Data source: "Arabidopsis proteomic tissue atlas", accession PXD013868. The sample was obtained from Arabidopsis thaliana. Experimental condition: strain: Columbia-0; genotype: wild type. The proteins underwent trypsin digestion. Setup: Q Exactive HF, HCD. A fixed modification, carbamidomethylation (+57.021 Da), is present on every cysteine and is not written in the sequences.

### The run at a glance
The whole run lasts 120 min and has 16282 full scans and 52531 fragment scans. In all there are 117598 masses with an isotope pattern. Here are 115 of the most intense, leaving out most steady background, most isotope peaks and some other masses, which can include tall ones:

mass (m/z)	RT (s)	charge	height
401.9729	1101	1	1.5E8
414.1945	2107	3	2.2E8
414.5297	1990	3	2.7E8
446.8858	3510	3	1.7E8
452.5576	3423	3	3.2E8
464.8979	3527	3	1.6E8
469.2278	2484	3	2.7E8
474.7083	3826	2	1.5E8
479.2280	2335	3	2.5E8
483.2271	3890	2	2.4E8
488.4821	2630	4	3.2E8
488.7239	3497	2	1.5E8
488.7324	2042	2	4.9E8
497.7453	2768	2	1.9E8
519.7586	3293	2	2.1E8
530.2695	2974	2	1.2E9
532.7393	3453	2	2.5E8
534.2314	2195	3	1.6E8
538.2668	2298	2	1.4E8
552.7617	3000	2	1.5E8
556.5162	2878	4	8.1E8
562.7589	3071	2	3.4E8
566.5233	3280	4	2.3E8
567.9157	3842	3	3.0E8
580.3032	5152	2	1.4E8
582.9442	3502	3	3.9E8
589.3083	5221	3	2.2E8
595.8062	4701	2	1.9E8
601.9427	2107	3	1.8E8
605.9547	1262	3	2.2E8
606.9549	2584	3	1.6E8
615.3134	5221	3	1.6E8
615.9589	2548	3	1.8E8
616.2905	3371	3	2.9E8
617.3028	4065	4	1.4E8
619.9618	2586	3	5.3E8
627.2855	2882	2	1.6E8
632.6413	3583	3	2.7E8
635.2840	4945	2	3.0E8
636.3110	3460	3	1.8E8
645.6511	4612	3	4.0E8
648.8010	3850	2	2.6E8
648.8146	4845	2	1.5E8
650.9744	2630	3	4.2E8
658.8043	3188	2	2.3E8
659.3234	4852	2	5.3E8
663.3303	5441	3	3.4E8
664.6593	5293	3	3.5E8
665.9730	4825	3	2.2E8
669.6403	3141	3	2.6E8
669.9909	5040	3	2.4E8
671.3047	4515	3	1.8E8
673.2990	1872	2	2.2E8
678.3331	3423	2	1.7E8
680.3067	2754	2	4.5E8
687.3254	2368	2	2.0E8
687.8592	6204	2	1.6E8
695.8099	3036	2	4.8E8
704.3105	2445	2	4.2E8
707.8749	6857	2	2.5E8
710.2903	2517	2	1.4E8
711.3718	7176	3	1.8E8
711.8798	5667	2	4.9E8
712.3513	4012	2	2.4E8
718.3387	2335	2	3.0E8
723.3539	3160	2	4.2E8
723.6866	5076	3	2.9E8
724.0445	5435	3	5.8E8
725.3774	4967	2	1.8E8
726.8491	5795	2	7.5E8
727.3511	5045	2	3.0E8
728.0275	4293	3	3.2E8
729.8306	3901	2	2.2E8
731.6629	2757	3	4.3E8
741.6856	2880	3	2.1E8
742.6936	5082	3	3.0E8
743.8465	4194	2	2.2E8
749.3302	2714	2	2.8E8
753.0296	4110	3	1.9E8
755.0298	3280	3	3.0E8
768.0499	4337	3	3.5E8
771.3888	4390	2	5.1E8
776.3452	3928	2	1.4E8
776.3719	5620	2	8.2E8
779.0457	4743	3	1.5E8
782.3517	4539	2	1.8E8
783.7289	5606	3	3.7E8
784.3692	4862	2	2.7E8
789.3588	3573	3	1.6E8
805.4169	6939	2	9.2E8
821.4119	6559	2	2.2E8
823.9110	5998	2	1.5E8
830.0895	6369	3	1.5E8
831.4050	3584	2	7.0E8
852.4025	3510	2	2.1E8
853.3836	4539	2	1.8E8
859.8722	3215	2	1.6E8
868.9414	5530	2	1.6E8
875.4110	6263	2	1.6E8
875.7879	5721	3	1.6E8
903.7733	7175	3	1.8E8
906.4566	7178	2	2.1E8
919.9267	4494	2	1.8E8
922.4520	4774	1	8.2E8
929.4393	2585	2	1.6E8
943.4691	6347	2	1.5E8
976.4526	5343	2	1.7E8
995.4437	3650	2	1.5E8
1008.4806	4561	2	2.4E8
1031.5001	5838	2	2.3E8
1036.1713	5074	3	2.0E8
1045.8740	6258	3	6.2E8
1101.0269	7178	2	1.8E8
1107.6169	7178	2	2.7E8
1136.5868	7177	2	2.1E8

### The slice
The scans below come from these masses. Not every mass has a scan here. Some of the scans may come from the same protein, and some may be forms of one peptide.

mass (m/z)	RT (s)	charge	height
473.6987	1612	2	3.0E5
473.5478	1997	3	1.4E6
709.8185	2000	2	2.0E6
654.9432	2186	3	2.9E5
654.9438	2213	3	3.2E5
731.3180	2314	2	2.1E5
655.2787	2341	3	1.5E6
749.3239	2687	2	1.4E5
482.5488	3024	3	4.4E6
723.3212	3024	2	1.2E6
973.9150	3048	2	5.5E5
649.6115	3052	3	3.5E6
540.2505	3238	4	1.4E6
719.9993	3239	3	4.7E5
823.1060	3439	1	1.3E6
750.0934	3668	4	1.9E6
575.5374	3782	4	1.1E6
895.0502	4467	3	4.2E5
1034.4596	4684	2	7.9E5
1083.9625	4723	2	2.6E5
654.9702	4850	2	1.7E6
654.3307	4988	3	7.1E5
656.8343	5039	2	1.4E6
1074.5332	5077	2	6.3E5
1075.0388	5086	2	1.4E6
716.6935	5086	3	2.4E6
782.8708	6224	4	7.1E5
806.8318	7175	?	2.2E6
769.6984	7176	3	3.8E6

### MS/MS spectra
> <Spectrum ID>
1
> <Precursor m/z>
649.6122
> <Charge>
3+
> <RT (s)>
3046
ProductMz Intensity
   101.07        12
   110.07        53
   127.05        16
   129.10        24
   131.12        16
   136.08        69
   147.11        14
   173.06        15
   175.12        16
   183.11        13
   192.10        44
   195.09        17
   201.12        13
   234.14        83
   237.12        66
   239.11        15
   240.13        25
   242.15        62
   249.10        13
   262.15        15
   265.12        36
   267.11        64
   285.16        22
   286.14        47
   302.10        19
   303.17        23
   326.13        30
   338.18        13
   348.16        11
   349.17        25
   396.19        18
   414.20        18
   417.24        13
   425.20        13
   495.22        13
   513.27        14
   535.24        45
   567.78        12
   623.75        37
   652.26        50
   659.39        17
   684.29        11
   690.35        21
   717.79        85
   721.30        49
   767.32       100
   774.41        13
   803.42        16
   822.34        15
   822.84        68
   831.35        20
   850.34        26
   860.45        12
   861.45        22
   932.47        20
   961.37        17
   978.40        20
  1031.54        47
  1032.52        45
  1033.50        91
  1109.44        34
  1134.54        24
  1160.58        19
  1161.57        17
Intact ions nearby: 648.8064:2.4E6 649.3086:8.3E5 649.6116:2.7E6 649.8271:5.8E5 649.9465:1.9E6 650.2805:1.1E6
ID: GDLQVMGHMQEGEGEDSK
How sure: 99%
Ions assigned:
147.11  y1
234.14  y2
349.17  y3
535.24  y5
721.30  y7
850.34  y8
978.40  y9
1109.44  y10
623.75  y11^2
652.26  y12^2
717.79  y13^2
767.32  y14^2
831.35  y15^2
173.06  b2
286.14  b3
414.20  b4
513.27  b5
129.10  y1-H2O
961.37  y9-NH3
822.34  y15-H2O^2
822.84  y15-NH3^2
396.19  b4-H2O
195.09  internal GH
242.15  internal LQ
302.10  internal GED
326.13  internal MGH
425.20  internal VMGH
101.07  Imm-Q
110.07  Imm-H

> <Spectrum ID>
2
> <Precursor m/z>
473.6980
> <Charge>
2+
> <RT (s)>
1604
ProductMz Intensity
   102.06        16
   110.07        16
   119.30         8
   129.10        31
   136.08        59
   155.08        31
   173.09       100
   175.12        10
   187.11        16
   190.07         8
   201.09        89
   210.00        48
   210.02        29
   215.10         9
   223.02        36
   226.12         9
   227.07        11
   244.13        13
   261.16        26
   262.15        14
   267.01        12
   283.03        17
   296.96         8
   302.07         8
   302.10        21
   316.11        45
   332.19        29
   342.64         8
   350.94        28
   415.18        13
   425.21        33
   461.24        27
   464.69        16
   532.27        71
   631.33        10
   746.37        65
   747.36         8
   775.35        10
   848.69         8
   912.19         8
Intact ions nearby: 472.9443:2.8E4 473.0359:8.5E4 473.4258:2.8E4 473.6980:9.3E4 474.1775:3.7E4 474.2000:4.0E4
ID: QDDYYSR
How sure: 35%
Ions assigned:
175.12  y1
262.15  y2
425.21  y3
227.07  b2-NH3
464.69  precursor-H2O^2
136.08  Imm-Y

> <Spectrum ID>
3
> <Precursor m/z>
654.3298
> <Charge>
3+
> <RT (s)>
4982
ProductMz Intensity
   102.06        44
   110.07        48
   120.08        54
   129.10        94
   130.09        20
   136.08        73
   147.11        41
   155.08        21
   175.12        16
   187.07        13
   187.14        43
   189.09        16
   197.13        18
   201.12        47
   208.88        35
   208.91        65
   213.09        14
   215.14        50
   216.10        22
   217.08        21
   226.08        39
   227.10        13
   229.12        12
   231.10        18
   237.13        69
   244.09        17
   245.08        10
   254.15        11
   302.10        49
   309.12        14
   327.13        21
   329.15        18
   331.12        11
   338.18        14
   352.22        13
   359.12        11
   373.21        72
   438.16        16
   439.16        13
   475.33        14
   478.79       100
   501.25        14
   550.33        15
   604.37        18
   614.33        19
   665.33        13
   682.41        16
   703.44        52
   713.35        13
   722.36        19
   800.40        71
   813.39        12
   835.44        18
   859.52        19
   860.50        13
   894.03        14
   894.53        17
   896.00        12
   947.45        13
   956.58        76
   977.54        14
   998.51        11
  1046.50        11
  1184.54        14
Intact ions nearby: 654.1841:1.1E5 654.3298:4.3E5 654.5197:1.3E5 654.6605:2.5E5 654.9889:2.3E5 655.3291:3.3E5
ID: unidentified

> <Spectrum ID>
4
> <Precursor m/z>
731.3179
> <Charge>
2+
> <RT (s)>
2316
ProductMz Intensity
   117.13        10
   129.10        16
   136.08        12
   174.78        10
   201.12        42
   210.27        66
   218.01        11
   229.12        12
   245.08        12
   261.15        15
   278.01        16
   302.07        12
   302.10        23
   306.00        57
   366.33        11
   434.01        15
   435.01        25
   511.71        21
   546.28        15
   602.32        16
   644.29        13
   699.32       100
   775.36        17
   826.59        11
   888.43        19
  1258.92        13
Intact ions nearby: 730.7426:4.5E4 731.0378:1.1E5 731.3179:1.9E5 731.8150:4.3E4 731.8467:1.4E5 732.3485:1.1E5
ID: SSM(ox)DHLNDELER
How sure: 90%
Ions assigned:
546.28  y4
775.36  y6
888.43  y7
644.29  y10^2
699.32  precursor-CH4SO^2

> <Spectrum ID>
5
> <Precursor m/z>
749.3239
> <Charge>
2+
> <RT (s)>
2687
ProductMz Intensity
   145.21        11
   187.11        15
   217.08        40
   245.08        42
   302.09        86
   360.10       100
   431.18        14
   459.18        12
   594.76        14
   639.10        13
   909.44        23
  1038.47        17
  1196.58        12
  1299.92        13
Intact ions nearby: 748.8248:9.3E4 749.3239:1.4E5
ID: DEDVETEGM(ox)GLTGK with an M+1 precursor
How sure: 85%
Ions assigned:
909.44  y9
1038.47  y10
245.08  b2
360.10  b3
459.18  b4
187.11  y2-NH3
217.08  a2
431.18  a4

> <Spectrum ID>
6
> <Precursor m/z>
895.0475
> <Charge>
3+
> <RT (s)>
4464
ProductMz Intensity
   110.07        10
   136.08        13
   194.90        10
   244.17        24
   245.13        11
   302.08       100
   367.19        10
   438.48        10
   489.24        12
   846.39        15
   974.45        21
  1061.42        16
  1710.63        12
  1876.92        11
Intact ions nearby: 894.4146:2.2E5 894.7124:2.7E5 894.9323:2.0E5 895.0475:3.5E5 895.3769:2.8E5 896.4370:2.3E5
ID: NHGQAEYTCPNCYIQEVEQGER with an M+1 precursor
How sure: 55%
Ions assigned:
489.24  y4
245.13  y4^2
846.39  y7
974.45  y8
1061.42  b9
110.07  Imm-H
136.08  Imm-Y

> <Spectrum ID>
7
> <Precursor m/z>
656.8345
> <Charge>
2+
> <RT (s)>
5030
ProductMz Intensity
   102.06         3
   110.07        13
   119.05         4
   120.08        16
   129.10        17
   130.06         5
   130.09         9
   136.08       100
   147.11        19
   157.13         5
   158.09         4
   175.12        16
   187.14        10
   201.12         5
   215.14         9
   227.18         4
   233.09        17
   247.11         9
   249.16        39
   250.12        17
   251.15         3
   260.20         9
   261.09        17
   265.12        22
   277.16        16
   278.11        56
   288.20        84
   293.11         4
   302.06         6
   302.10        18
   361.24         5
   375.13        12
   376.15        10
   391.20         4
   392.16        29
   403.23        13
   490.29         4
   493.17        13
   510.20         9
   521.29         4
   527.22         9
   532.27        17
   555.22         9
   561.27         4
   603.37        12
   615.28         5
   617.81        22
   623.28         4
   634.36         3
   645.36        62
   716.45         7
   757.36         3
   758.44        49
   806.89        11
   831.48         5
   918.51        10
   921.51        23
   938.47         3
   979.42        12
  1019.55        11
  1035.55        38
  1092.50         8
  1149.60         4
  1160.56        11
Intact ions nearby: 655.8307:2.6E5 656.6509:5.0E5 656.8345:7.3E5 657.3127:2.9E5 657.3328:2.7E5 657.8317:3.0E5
ID: YNNYILEDLR
How sure: 90%
Ions assigned:
175.12  y1
288.20  y2
403.23  y3
532.27  y4
645.36  y5
758.44  y6
921.51  y7
1035.55  y8
1149.60  y9
278.11  b2
392.16  b3
555.22  b4
158.09  y1-NH3
261.09  b2-NH3
375.13  b3-NH3
250.12  a2
527.22  a4
227.18  internal IL
249.16  internal YI-CO
277.16  internal YI
391.20  internal NYI
102.06  Imm-E
136.08  Imm-Y

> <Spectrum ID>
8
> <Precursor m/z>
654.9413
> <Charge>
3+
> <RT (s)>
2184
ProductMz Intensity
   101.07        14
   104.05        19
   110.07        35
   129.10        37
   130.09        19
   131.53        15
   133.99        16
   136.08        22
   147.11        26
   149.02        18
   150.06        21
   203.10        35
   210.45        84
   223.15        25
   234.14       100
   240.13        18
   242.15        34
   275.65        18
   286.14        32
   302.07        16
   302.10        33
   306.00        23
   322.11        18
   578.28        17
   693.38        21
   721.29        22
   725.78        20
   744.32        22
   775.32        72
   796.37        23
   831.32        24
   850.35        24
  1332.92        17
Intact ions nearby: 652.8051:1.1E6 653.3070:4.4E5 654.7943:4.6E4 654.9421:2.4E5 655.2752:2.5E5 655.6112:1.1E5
ID: GDLQVM(ox)GHMQEGEGEDSK
How sure: 50%
Lower-ranked matches: GDLQVMGHM(ox)QEGEGEDSK (prob. 40%)
Same sequence; the site is what is uncertain.
Ions assigned for the leading candidate:
147.11  y1
234.14  y2
721.29  y7
850.35  y8
725.78  y13^2
775.32  y14^2
286.14  b3
129.10  y1-H2O
130.09  y1-NH3
101.07  Imm-Q
104.05  Imm-M
110.07  Imm-H

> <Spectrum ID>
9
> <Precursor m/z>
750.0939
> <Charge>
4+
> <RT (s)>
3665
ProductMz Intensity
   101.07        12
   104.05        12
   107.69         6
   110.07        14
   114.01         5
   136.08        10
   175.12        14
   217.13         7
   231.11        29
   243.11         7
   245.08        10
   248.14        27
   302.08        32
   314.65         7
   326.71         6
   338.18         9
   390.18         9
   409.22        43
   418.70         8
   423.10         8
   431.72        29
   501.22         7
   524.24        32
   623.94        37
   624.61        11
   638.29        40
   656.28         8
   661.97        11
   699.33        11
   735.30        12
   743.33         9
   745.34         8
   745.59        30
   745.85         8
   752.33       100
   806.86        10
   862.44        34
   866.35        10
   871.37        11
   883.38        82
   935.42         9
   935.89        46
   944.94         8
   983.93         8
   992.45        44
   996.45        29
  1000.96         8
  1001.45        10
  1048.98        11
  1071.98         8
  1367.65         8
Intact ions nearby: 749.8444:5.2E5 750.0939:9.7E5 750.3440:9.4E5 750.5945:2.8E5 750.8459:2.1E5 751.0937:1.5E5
ID: QFNQQAHYGQYHQQELLMNNDAYR with an M+1 precursor
How sure: 85%
Ions assigned:
175.12  y1
338.18  y2
409.22  y3
524.24  y4
638.29  y5
752.33  y6
883.38  y7
996.45  y8
1071.98  y17^2
390.18  b3
1000.96  b16^2
735.30  y6-NH3
866.35  y7-NH3
699.33  b6-H2O
418.70  b7-H2O^2
743.33  b12-NH3^2
806.86  b13-H2O^2
871.37  b14-NH3^2
935.42  b15-H2O^2
935.89  b15-NH3^2
992.45  b16-NH3^2
1048.98  b17-NH3^2
101.07  a1
248.14  a2
745.34  precursor-H2O^4
745.59  precursor-NH3^4
243.11  internal NQ
104.05  Imm-M
110.07  Imm-H
136.08  Imm-Y

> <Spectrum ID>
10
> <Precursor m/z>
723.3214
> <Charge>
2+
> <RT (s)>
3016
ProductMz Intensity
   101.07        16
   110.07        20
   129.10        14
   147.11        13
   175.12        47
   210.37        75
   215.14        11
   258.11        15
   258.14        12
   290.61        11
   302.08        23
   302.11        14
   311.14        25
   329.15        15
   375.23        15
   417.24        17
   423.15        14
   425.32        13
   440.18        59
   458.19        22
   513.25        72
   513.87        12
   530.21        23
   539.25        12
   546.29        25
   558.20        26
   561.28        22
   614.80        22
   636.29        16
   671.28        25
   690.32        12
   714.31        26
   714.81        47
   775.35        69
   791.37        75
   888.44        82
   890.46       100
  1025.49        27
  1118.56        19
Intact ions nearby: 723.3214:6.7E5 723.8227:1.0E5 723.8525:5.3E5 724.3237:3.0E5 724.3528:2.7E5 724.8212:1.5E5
Against scan 4, the neutral mass is about 15.99 Da lighter. Shared peaks include that scan's y4, y6 and y7. Shifted by that mass, divided by the ion's charge: that scan's y10^2 to 636.29.
ID: SSMDHLNDELER
How sure: 99%
Ions assigned:
175.12  y1
417.24  y3
546.29  y4
775.35  y6
888.44  y7
1025.49  y8
513.25  y8^2
636.29  y10^2
558.20  b5
671.28  b6
530.21  a5
714.31  precursor-H2O^2
714.81  precursor-NH3^2
110.07  Imm-H
Further peaks fit a co-eluting peptide: EAQEVVTEADVEK, charge 2, m/z 723.85; its peaks: y1 147.11, b3 329.15, y3 375.23, b4 458.19, y10 1118.56

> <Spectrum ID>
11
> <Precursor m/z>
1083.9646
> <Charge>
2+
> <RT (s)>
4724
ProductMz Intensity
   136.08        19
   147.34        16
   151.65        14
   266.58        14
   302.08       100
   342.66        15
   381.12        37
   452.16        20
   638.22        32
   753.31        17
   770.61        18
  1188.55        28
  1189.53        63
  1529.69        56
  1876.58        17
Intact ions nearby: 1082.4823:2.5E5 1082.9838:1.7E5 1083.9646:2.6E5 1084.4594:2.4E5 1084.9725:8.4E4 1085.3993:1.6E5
ID: CGYAADPSGM(ox)NYVGDVEAFK
How sure: 60%
Ions assigned:
1529.69  y14
381.12  b3
452.16  b4
638.22  b6
136.08  Imm-Y

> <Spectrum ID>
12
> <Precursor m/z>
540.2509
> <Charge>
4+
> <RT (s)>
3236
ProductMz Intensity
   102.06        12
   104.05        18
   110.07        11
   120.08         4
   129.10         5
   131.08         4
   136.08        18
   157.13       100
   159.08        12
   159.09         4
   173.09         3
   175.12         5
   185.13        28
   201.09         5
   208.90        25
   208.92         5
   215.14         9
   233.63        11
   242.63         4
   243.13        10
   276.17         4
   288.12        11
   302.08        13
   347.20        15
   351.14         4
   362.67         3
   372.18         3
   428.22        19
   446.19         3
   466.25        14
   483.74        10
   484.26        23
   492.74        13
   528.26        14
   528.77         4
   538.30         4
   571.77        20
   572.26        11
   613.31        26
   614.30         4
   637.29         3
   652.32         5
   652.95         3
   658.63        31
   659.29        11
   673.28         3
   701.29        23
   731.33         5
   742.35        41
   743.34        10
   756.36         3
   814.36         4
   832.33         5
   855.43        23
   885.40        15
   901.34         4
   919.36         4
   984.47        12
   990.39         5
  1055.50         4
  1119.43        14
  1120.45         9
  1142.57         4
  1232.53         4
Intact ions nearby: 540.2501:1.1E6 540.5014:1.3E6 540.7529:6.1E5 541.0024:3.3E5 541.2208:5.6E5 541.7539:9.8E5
ID: ALADRNDEMSAELEEHATR
How sure: 99%
Ions assigned:
175.12  y1
276.17  y2
347.20  y3
484.26  y4
242.63  y4^2
613.31  y5
742.35  y6
855.43  y7
428.22  y7^2
984.47  y8
492.74  y8^2
1055.50  y9
528.26  y9^2
571.77  y10^2
637.29  y11^2
658.63  y17^3
185.13  b2
756.36  b7
885.40  b8
466.25  y4-H2O
233.63  y4-H2O^2
362.67  y6-H2O^2
483.74  y8-H2O^2
157.13  a2
131.08  internal SA-CO
159.08  internal SA
173.09  internal AT
201.09  internal AE
215.14  internal EL-CO
243.13  internal EL
288.12  internal SAE
372.18  internal ELE
102.06  Imm-E
104.05  Imm-M
110.07  Imm-H

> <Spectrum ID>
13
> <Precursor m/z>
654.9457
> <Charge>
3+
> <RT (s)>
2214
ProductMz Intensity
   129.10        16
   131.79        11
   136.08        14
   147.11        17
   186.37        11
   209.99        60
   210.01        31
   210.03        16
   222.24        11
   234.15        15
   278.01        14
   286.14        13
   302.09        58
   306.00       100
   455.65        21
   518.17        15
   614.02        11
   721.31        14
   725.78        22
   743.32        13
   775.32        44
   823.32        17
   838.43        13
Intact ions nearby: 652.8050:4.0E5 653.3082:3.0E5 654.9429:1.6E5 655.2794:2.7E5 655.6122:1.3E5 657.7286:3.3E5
ID: GDLQVMGHM(ox)QEGEGEDSK
How sure: 45%
Lower-ranked matches: GDLQVM(ox)GHMQEGEGEDSK (prob. 45%)
Same sequence; the site is what is uncertain.
Ions assigned for the leading candidate:
147.11  y1
234.15  y2
721.31  y7
725.78  y13^2
775.32  y14^2
286.14  b3
129.10  y1-H2O
743.32  y14-CH4SO^2

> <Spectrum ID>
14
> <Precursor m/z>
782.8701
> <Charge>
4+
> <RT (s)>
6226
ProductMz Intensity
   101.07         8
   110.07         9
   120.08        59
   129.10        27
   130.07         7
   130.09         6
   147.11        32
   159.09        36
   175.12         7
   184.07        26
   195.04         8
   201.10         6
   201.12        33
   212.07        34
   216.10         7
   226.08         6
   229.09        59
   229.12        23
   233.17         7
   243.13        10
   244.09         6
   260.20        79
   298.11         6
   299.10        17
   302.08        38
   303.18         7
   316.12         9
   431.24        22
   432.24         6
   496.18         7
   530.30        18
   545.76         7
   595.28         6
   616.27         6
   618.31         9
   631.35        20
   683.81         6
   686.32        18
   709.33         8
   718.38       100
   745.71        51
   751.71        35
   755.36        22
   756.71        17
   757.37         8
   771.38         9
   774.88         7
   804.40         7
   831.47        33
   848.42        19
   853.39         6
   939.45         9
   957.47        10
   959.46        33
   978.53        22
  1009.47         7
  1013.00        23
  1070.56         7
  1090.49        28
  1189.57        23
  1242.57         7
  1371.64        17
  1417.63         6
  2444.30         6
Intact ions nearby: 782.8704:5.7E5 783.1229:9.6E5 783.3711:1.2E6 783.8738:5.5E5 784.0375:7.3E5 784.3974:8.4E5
ID: NNSQQFVSHINQWQDIVMGFHADGDLK
How sure: 90%
Ions assigned:
147.11  y1
260.20  y2
432.24  y4
618.31  y6
755.36  y7
959.46  y9
1090.49  y10
545.76  y10^2
1189.57  y11
595.28  y11^2
709.33  y13^2
229.09  b2
316.12  b3
129.10  y1-H2O
130.09  y1-NH3
212.07  b2-NH3
298.11  b3-H2O
299.10  b3-NH3
201.10  a2
201.12  internal DI-CO
216.10  internal SQ
229.12  internal DI
244.09  internal QD
101.07  Imm-Q
110.07  Imm-H
120.08  Imm-F
159.09  Imm-W
Further peaks fit a co-eluting peptide: ELVKDDAWLDGEFISTVQQR, charge 3, m/z 783.73; its peaks: y1 175.12, b2 243.13, y2 303.18, y3 431.24, y4 530.30, y5 631.35, y6 718.38, b7 771.38, y7 831.47, b8 957.47, y8 978.53, b12 1371.64

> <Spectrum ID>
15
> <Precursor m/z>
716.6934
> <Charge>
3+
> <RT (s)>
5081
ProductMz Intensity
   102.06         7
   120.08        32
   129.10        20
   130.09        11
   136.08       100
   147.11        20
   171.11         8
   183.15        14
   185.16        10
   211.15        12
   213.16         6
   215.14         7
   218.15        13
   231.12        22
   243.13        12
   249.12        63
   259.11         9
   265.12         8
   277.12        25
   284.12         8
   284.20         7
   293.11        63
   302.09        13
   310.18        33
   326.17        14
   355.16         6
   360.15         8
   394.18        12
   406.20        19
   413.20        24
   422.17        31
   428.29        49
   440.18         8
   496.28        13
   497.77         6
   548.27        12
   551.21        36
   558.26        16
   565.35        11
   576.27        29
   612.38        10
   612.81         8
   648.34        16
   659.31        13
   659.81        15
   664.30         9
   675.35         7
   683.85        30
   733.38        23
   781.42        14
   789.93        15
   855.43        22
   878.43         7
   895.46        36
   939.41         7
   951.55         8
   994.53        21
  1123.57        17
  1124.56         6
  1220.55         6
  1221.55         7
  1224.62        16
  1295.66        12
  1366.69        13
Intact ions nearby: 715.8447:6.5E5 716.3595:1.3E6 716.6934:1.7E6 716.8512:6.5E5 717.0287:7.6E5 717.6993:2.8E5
ID: EFYELVAATEVNSEHPLAK with an M+1 precursor
How sure: 99%
Ions assigned:
147.11  y1
218.15  y2
428.29  y4
565.35  y5
781.42  y7
895.46  y8
994.53  y9
497.77  y9^2
1123.57  y10
1224.62  y11
612.81  y11^2
1295.66  y12
648.34  y12^2
1366.69  y13
683.85  y13^2
733.38  y14^2
789.93  y15^2
277.12  b2
440.18  b3
129.10  y1-H2O
130.09  y1-NH3
878.43  y8-NH3
675.35  y13-NH3^2
259.11  b2-H2O
422.17  b3-H2O
551.21  b4-H2O
664.30  b5-H2O
102.06  a1
249.12  a2
171.11  internal VA
183.15  internal PL-CO
185.16  internal LV-CO
211.15  internal PL
213.16  internal LV
215.14  internal EL-CO
243.13  internal EL
265.12  internal YE-CO
284.20  internal LVA
293.11  internal YE
406.20  internal YEL
120.08  Imm-F
136.08  Imm-Y

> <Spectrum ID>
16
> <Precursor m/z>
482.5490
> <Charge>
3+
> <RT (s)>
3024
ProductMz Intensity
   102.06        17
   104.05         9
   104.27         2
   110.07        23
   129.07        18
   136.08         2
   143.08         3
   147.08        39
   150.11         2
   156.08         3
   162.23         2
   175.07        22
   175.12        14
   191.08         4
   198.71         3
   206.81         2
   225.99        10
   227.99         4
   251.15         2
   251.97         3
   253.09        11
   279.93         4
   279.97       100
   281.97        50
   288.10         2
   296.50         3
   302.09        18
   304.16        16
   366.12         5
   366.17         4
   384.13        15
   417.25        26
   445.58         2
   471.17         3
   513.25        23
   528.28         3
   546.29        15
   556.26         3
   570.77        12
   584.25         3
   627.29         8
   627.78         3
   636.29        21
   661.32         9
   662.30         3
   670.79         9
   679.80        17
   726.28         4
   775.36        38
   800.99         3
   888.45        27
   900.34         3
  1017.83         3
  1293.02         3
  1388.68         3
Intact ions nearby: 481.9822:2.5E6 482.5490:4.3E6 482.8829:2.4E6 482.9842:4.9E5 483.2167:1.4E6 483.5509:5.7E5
The same neutral mass as scan 10, at another charge and at about the same time. Shared peaks include scan 10's y1, y3, y4, y6, y7, y8^2 and y10^2.
ID: SSMDHLNDELER
How sure: 99%
Ions assigned:
175.12  y1
304.16  y2
417.25  y3
546.29  y4
661.32  y5
775.36  y6
888.45  y7
513.25  y8^2
570.77  y9^2
636.29  y10^2
679.80  y11^2
175.07  b2
528.28  y4-H2O
627.29  y10-H2O^2
627.78  y10-NH3^2
670.79  y11-H2O^2
288.10  b3-H2O
147.08  a2
251.15  internal HL
253.09  internal DH
384.13  internal MDH
471.17  internal SMDH
102.06  Imm-E
104.05  Imm-M
110.07  Imm-H

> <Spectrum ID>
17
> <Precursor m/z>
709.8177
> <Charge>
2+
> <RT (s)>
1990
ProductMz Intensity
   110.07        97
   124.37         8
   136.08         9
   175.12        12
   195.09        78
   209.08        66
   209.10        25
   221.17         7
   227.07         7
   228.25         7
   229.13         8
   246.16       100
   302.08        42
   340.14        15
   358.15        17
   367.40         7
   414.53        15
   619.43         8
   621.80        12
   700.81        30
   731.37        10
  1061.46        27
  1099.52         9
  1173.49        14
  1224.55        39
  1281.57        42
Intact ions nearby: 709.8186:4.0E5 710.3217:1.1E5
ID: HGYTNDELQDAR
How sure: 99%
Ions assigned:
175.12  y1
246.16  y2
731.37  y6
1224.55  y10
1281.57  y11
195.09  b2
358.15  b3
1173.49  b10
229.13  y2-NH3
340.14  b3-H2O
700.81  precursor-H2O^2
110.07  Imm-H
136.08  Imm-Y

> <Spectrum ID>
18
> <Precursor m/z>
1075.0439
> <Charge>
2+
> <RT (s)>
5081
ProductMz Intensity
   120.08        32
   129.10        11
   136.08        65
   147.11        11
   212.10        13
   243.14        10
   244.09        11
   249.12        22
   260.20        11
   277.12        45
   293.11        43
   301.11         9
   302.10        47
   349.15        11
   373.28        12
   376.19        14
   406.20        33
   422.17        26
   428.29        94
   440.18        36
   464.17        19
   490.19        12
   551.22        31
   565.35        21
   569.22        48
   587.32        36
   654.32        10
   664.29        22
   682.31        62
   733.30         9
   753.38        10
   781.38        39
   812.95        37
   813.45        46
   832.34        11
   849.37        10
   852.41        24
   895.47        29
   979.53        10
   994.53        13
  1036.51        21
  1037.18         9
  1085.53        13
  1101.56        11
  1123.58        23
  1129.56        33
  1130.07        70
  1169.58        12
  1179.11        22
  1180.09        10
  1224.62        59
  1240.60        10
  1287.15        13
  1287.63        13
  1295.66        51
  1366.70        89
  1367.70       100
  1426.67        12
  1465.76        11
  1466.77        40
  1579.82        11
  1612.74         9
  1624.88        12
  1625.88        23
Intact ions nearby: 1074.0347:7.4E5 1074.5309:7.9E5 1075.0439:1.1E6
ID: EFYELVAATEVNSEHPLAK with an M+2 precursor
How sure: 99%
Ions assigned:
147.11  y1
428.29  y4
565.35  y5
895.47  y8
994.53  y9
1123.58  y10
1224.62  y11
1295.66  y12
1366.70  y13
1465.76  y14
277.12  b2
440.18  b3
569.22  b4
682.31  b5
781.38  b6
852.41  b7
129.10  y1-H2O
422.17  b3-H2O
551.22  b4-H2O
664.29  b5-H2O
249.12  a2
654.32  a5
243.14  internal EL
293.11  internal YE
406.20  internal YEL
120.08  Imm-F
136.08  Imm-Y
1367.70  y13+i
1466.77  y14+i

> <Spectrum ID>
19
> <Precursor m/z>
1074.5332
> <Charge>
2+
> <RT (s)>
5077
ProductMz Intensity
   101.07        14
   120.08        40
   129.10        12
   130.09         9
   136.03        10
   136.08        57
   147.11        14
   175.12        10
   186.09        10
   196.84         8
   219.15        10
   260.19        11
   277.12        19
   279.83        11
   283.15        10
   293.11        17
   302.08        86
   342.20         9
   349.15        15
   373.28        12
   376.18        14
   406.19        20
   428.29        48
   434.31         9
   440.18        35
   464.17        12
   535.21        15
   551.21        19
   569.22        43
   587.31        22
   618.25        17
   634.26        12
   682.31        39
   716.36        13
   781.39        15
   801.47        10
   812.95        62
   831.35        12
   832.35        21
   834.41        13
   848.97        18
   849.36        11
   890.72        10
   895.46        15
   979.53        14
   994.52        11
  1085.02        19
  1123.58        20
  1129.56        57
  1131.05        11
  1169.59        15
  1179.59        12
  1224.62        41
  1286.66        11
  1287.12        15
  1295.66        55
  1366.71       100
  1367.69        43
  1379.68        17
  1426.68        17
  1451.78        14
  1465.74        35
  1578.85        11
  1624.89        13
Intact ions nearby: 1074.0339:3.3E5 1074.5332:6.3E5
ID: EFYELVAATEVNSEHPLAK with an M+1 precursor
How sure: 99%
Ions assigned:
147.11  y1
428.29  y4
895.46  y8
994.52  y9
1123.58  y10
1224.62  y11
1295.66  y12
1366.71  y13
1465.74  y14
1578.85  y15
277.12  b2
440.18  b3
569.22  b4
682.31  b5
129.10  y1-H2O
130.09  y1-NH3
551.21  b4-H2O
834.41  b7-H2O
293.11  internal YE
342.20  internal ELV
406.19  internal YEL
120.08  Imm-F
136.08  Imm-Y

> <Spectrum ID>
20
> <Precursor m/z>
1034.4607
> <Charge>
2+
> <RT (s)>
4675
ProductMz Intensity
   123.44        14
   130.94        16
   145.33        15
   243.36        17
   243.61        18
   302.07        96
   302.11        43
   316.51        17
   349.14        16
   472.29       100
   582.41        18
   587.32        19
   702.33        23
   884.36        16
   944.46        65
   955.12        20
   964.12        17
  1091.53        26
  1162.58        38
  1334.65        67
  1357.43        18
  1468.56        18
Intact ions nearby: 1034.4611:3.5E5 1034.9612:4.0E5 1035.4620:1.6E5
ID: DGGGGSSSETAAFEIDDPISR
How sure: 90%
Ions assigned:
472.29  y4
587.32  y5
702.33  y6
944.46  y8
1091.53  y9
1162.58  y10
1334.65  y12

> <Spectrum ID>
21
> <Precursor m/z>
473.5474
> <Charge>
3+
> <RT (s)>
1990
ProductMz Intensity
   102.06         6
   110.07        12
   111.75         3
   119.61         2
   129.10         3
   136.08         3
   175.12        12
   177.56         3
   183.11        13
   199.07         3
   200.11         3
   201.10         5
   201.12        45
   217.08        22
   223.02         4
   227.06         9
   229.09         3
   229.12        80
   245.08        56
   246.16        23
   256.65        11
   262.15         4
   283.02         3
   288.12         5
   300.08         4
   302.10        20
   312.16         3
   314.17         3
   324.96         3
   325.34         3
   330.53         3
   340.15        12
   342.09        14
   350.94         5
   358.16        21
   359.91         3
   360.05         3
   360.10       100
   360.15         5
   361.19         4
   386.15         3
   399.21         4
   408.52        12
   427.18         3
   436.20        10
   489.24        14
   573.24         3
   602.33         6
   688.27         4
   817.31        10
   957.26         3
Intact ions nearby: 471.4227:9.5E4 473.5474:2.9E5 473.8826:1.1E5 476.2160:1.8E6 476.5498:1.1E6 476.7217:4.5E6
ID: HGYTNDELQDAR
How sure: 90%
Ions assigned:
175.12  y1
246.16  y2
361.19  y3
489.24  y4
602.33  y5
573.24  b5
688.27  b6
817.31  b7
102.06  Imm-E
110.07  Imm-H
136.08  Imm-Y

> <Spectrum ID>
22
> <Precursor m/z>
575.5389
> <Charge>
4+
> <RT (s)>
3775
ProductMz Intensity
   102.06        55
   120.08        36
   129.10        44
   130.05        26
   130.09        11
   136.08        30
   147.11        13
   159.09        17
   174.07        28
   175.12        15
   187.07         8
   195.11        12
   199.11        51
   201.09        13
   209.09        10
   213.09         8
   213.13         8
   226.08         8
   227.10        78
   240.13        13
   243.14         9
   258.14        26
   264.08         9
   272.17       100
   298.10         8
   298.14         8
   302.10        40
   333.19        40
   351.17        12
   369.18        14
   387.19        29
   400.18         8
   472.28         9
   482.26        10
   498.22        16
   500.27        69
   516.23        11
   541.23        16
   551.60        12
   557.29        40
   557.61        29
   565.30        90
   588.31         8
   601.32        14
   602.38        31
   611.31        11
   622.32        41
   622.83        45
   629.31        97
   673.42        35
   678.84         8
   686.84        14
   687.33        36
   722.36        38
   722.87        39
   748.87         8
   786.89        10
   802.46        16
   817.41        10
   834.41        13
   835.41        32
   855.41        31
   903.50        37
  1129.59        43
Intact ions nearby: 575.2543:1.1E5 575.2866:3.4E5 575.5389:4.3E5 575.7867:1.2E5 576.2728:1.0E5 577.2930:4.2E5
ID: KEEIEPEAENPETEAWLRK with an M+1 precursor
How sure: 99%
Ions assigned:
147.11  y1
602.38  y4
673.42  y5
802.46  y6
903.50  y7
1129.59  y9
565.30  y9^2
622.32  y10^2
686.84  y11^2
722.36  y12^2
786.89  y13^2
835.41  y14^2
258.14  b2
387.19  b3
500.27  b4
629.31  b5
855.41  b7
129.10  y1-H2O
130.09  y1-NH3
240.13  b2-H2O
369.18  b3-H2O
482.26  b4-H2O
611.31  b5-H2O
472.28  a4
601.32  a5
199.11  internal EP-CO
201.09  internal EA
209.09  internal EP-H2O
227.10  internal EP
243.14  internal EI
298.14  internal PEA
102.06  Imm-E
159.09  Imm-W
622.83  y10^2+i
687.33  y11^2+i
722.87  y12^2+i

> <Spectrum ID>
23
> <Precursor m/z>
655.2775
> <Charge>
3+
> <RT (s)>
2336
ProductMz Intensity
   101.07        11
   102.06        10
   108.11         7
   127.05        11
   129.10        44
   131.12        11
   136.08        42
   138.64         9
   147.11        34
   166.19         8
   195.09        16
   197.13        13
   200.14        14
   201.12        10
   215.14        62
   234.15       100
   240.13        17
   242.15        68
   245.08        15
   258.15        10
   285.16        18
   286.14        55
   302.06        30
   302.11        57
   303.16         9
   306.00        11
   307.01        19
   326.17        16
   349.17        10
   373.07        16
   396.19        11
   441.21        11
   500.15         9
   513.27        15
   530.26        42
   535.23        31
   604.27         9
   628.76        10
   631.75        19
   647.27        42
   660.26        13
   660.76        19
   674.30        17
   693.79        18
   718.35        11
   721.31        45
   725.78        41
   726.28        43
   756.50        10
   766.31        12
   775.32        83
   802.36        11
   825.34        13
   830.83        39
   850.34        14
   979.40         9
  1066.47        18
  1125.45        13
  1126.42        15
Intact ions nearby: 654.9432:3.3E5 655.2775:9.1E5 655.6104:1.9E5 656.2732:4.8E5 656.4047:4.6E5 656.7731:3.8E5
ID: GDLQVMGHM(ox)QEGEGEDSK with an M+1 precursor
How sure: 99%
Ions assigned:
147.11  y1
234.15  y2
349.17  y3
535.23  y5
721.31  y7
850.34  y8
1125.45  y10
631.75  y11^2
660.26  y12^2
725.78  y13^2
775.32  y14^2
286.14  b3
513.27  b5
129.10  y1-H2O
693.79  y13-CH4SO^2
766.31  y14-H2O^2
830.83  y15-NH3^2
396.19  b4-H2O
258.15  a3
101.07  Imm-Q
102.06  Imm-E
660.76  y12^2+i
726.28  y13^2+i

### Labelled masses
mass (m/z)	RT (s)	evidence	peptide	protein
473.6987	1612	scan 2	QDDYYSR (only a guess)	FDM4, if the peptide is right
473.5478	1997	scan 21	HGYTNDELQDAR	FDM4
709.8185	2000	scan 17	HGYTNDELQDAR	FDM4
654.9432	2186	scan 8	GDLQVM(ox)GHMQEGEGEDSK (site uncertain)	FDM4
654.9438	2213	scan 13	GDLQVMGHM(ox)QEGEGEDSK (site uncertain)	FDM4
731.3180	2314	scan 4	SSM(ox)DHLNDELER	Sporulation-specific protein (F4HZS8)
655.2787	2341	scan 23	GDLQVMGHM(ox)QEGEGEDSK with an M+1 precursor	FDM4
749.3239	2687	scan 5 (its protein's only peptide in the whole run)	DEDVETEGM(ox)GLTGK with an M+1 precursor	At3g60850 (Q9LZX9) (rests on one peptide)
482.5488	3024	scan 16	SSMDHLNDELER	Sporulation-specific protein (F4HZS8)
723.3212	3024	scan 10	SSMDHLNDELER	Sporulation-specific protein (F4HZS8)
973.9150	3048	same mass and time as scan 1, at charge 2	GDLQVMGHMQEGEGEDSK	FDM4
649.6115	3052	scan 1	GDLQVMGHMQEGEGEDSK	FDM4
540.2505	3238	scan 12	ALADRNDEMSAELEEHATR	Sporulation-specific protein (F4HZS8)
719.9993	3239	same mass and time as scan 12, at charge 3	ALADRNDEMSAELEEHATR	Sporulation-specific protein (F4HZS8)
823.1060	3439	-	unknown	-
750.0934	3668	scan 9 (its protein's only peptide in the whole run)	QFNQQAHYGQYHQQELLMNNDAYR with an M+1 precursor	HAC5 (rests on one peptide)
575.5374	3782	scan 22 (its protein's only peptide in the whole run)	KEEIEPEAENPETEAWLRK with an M+1 precursor	Pre-mRNA-processing factor 17 (Q9XIJ3) (rests on one peptide)
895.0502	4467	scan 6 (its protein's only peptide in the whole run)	NHGQAEYTCPNCYIQEVEQGER with an M+1 precursor (uncertain)	HAC5, if the peptide is right (rests on one peptide)
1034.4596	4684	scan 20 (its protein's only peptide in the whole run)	DGGGGSSSETAAFEIDDPISR	HMA5 (rests on one peptide)
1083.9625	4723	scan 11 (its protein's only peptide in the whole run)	CGYAADPSGM(ox)NYVGDVEAFK (uncertain)	Pre-mRNA-processing factor 17 (Q9XIJ3), if the peptide is right (rests on one peptide)
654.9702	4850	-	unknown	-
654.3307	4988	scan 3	unknown	-
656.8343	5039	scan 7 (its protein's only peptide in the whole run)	YNNYILEDLR	hypothetical protein (A0A7G2ERK4) (rests on one peptide)
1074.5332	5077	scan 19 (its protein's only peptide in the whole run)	EFYELVAATEVNSEHPLAK with an M+1 precursor	HMA5 (rests on one peptide)
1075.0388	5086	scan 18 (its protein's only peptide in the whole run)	EFYELVAATEVNSEHPLAK with an M+2 precursor	HMA5 (rests on one peptide)
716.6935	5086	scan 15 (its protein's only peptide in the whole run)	EFYELVAATEVNSEHPLAK with an M+1 precursor	HMA5 (rests on one peptide)
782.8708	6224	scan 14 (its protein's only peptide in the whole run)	NNSQQFVSHINQWQDIVMGFHADGDLK	At3g60850 (Q9LZX9) (rests on one peptide)
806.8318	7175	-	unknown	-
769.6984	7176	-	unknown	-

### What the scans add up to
- Scans 1, 8, 13, 17, 21 and 23: 2 peptides of Factor of DNA methylation 4 (FDM4, Q9LMH6). These scans cover residues 522-539 and 572-583 of its 736 residues. Scan 2 may belong here too.
- Scans 4, 10, 12 and 16: 2 peptides of Sporulation-specific protein (At1g22060, F4HZS8). These scans cover residues 1436-1454 and 1818-1829 of its 1999 residues.
- Scans 5 and 14: 2 peptides of At3g60850 (T4C21_260, Q9LZX9). These scans cover residues 186-212 and 414-427 of its 648 residues.
- Scans 15, 18, 19 and 20: 2 peptides of Probable copper-transporting ATPase HMA5 (HMA5, Q9SH30). These scans cover residues 32-52 and 686-704 of its 995 residues.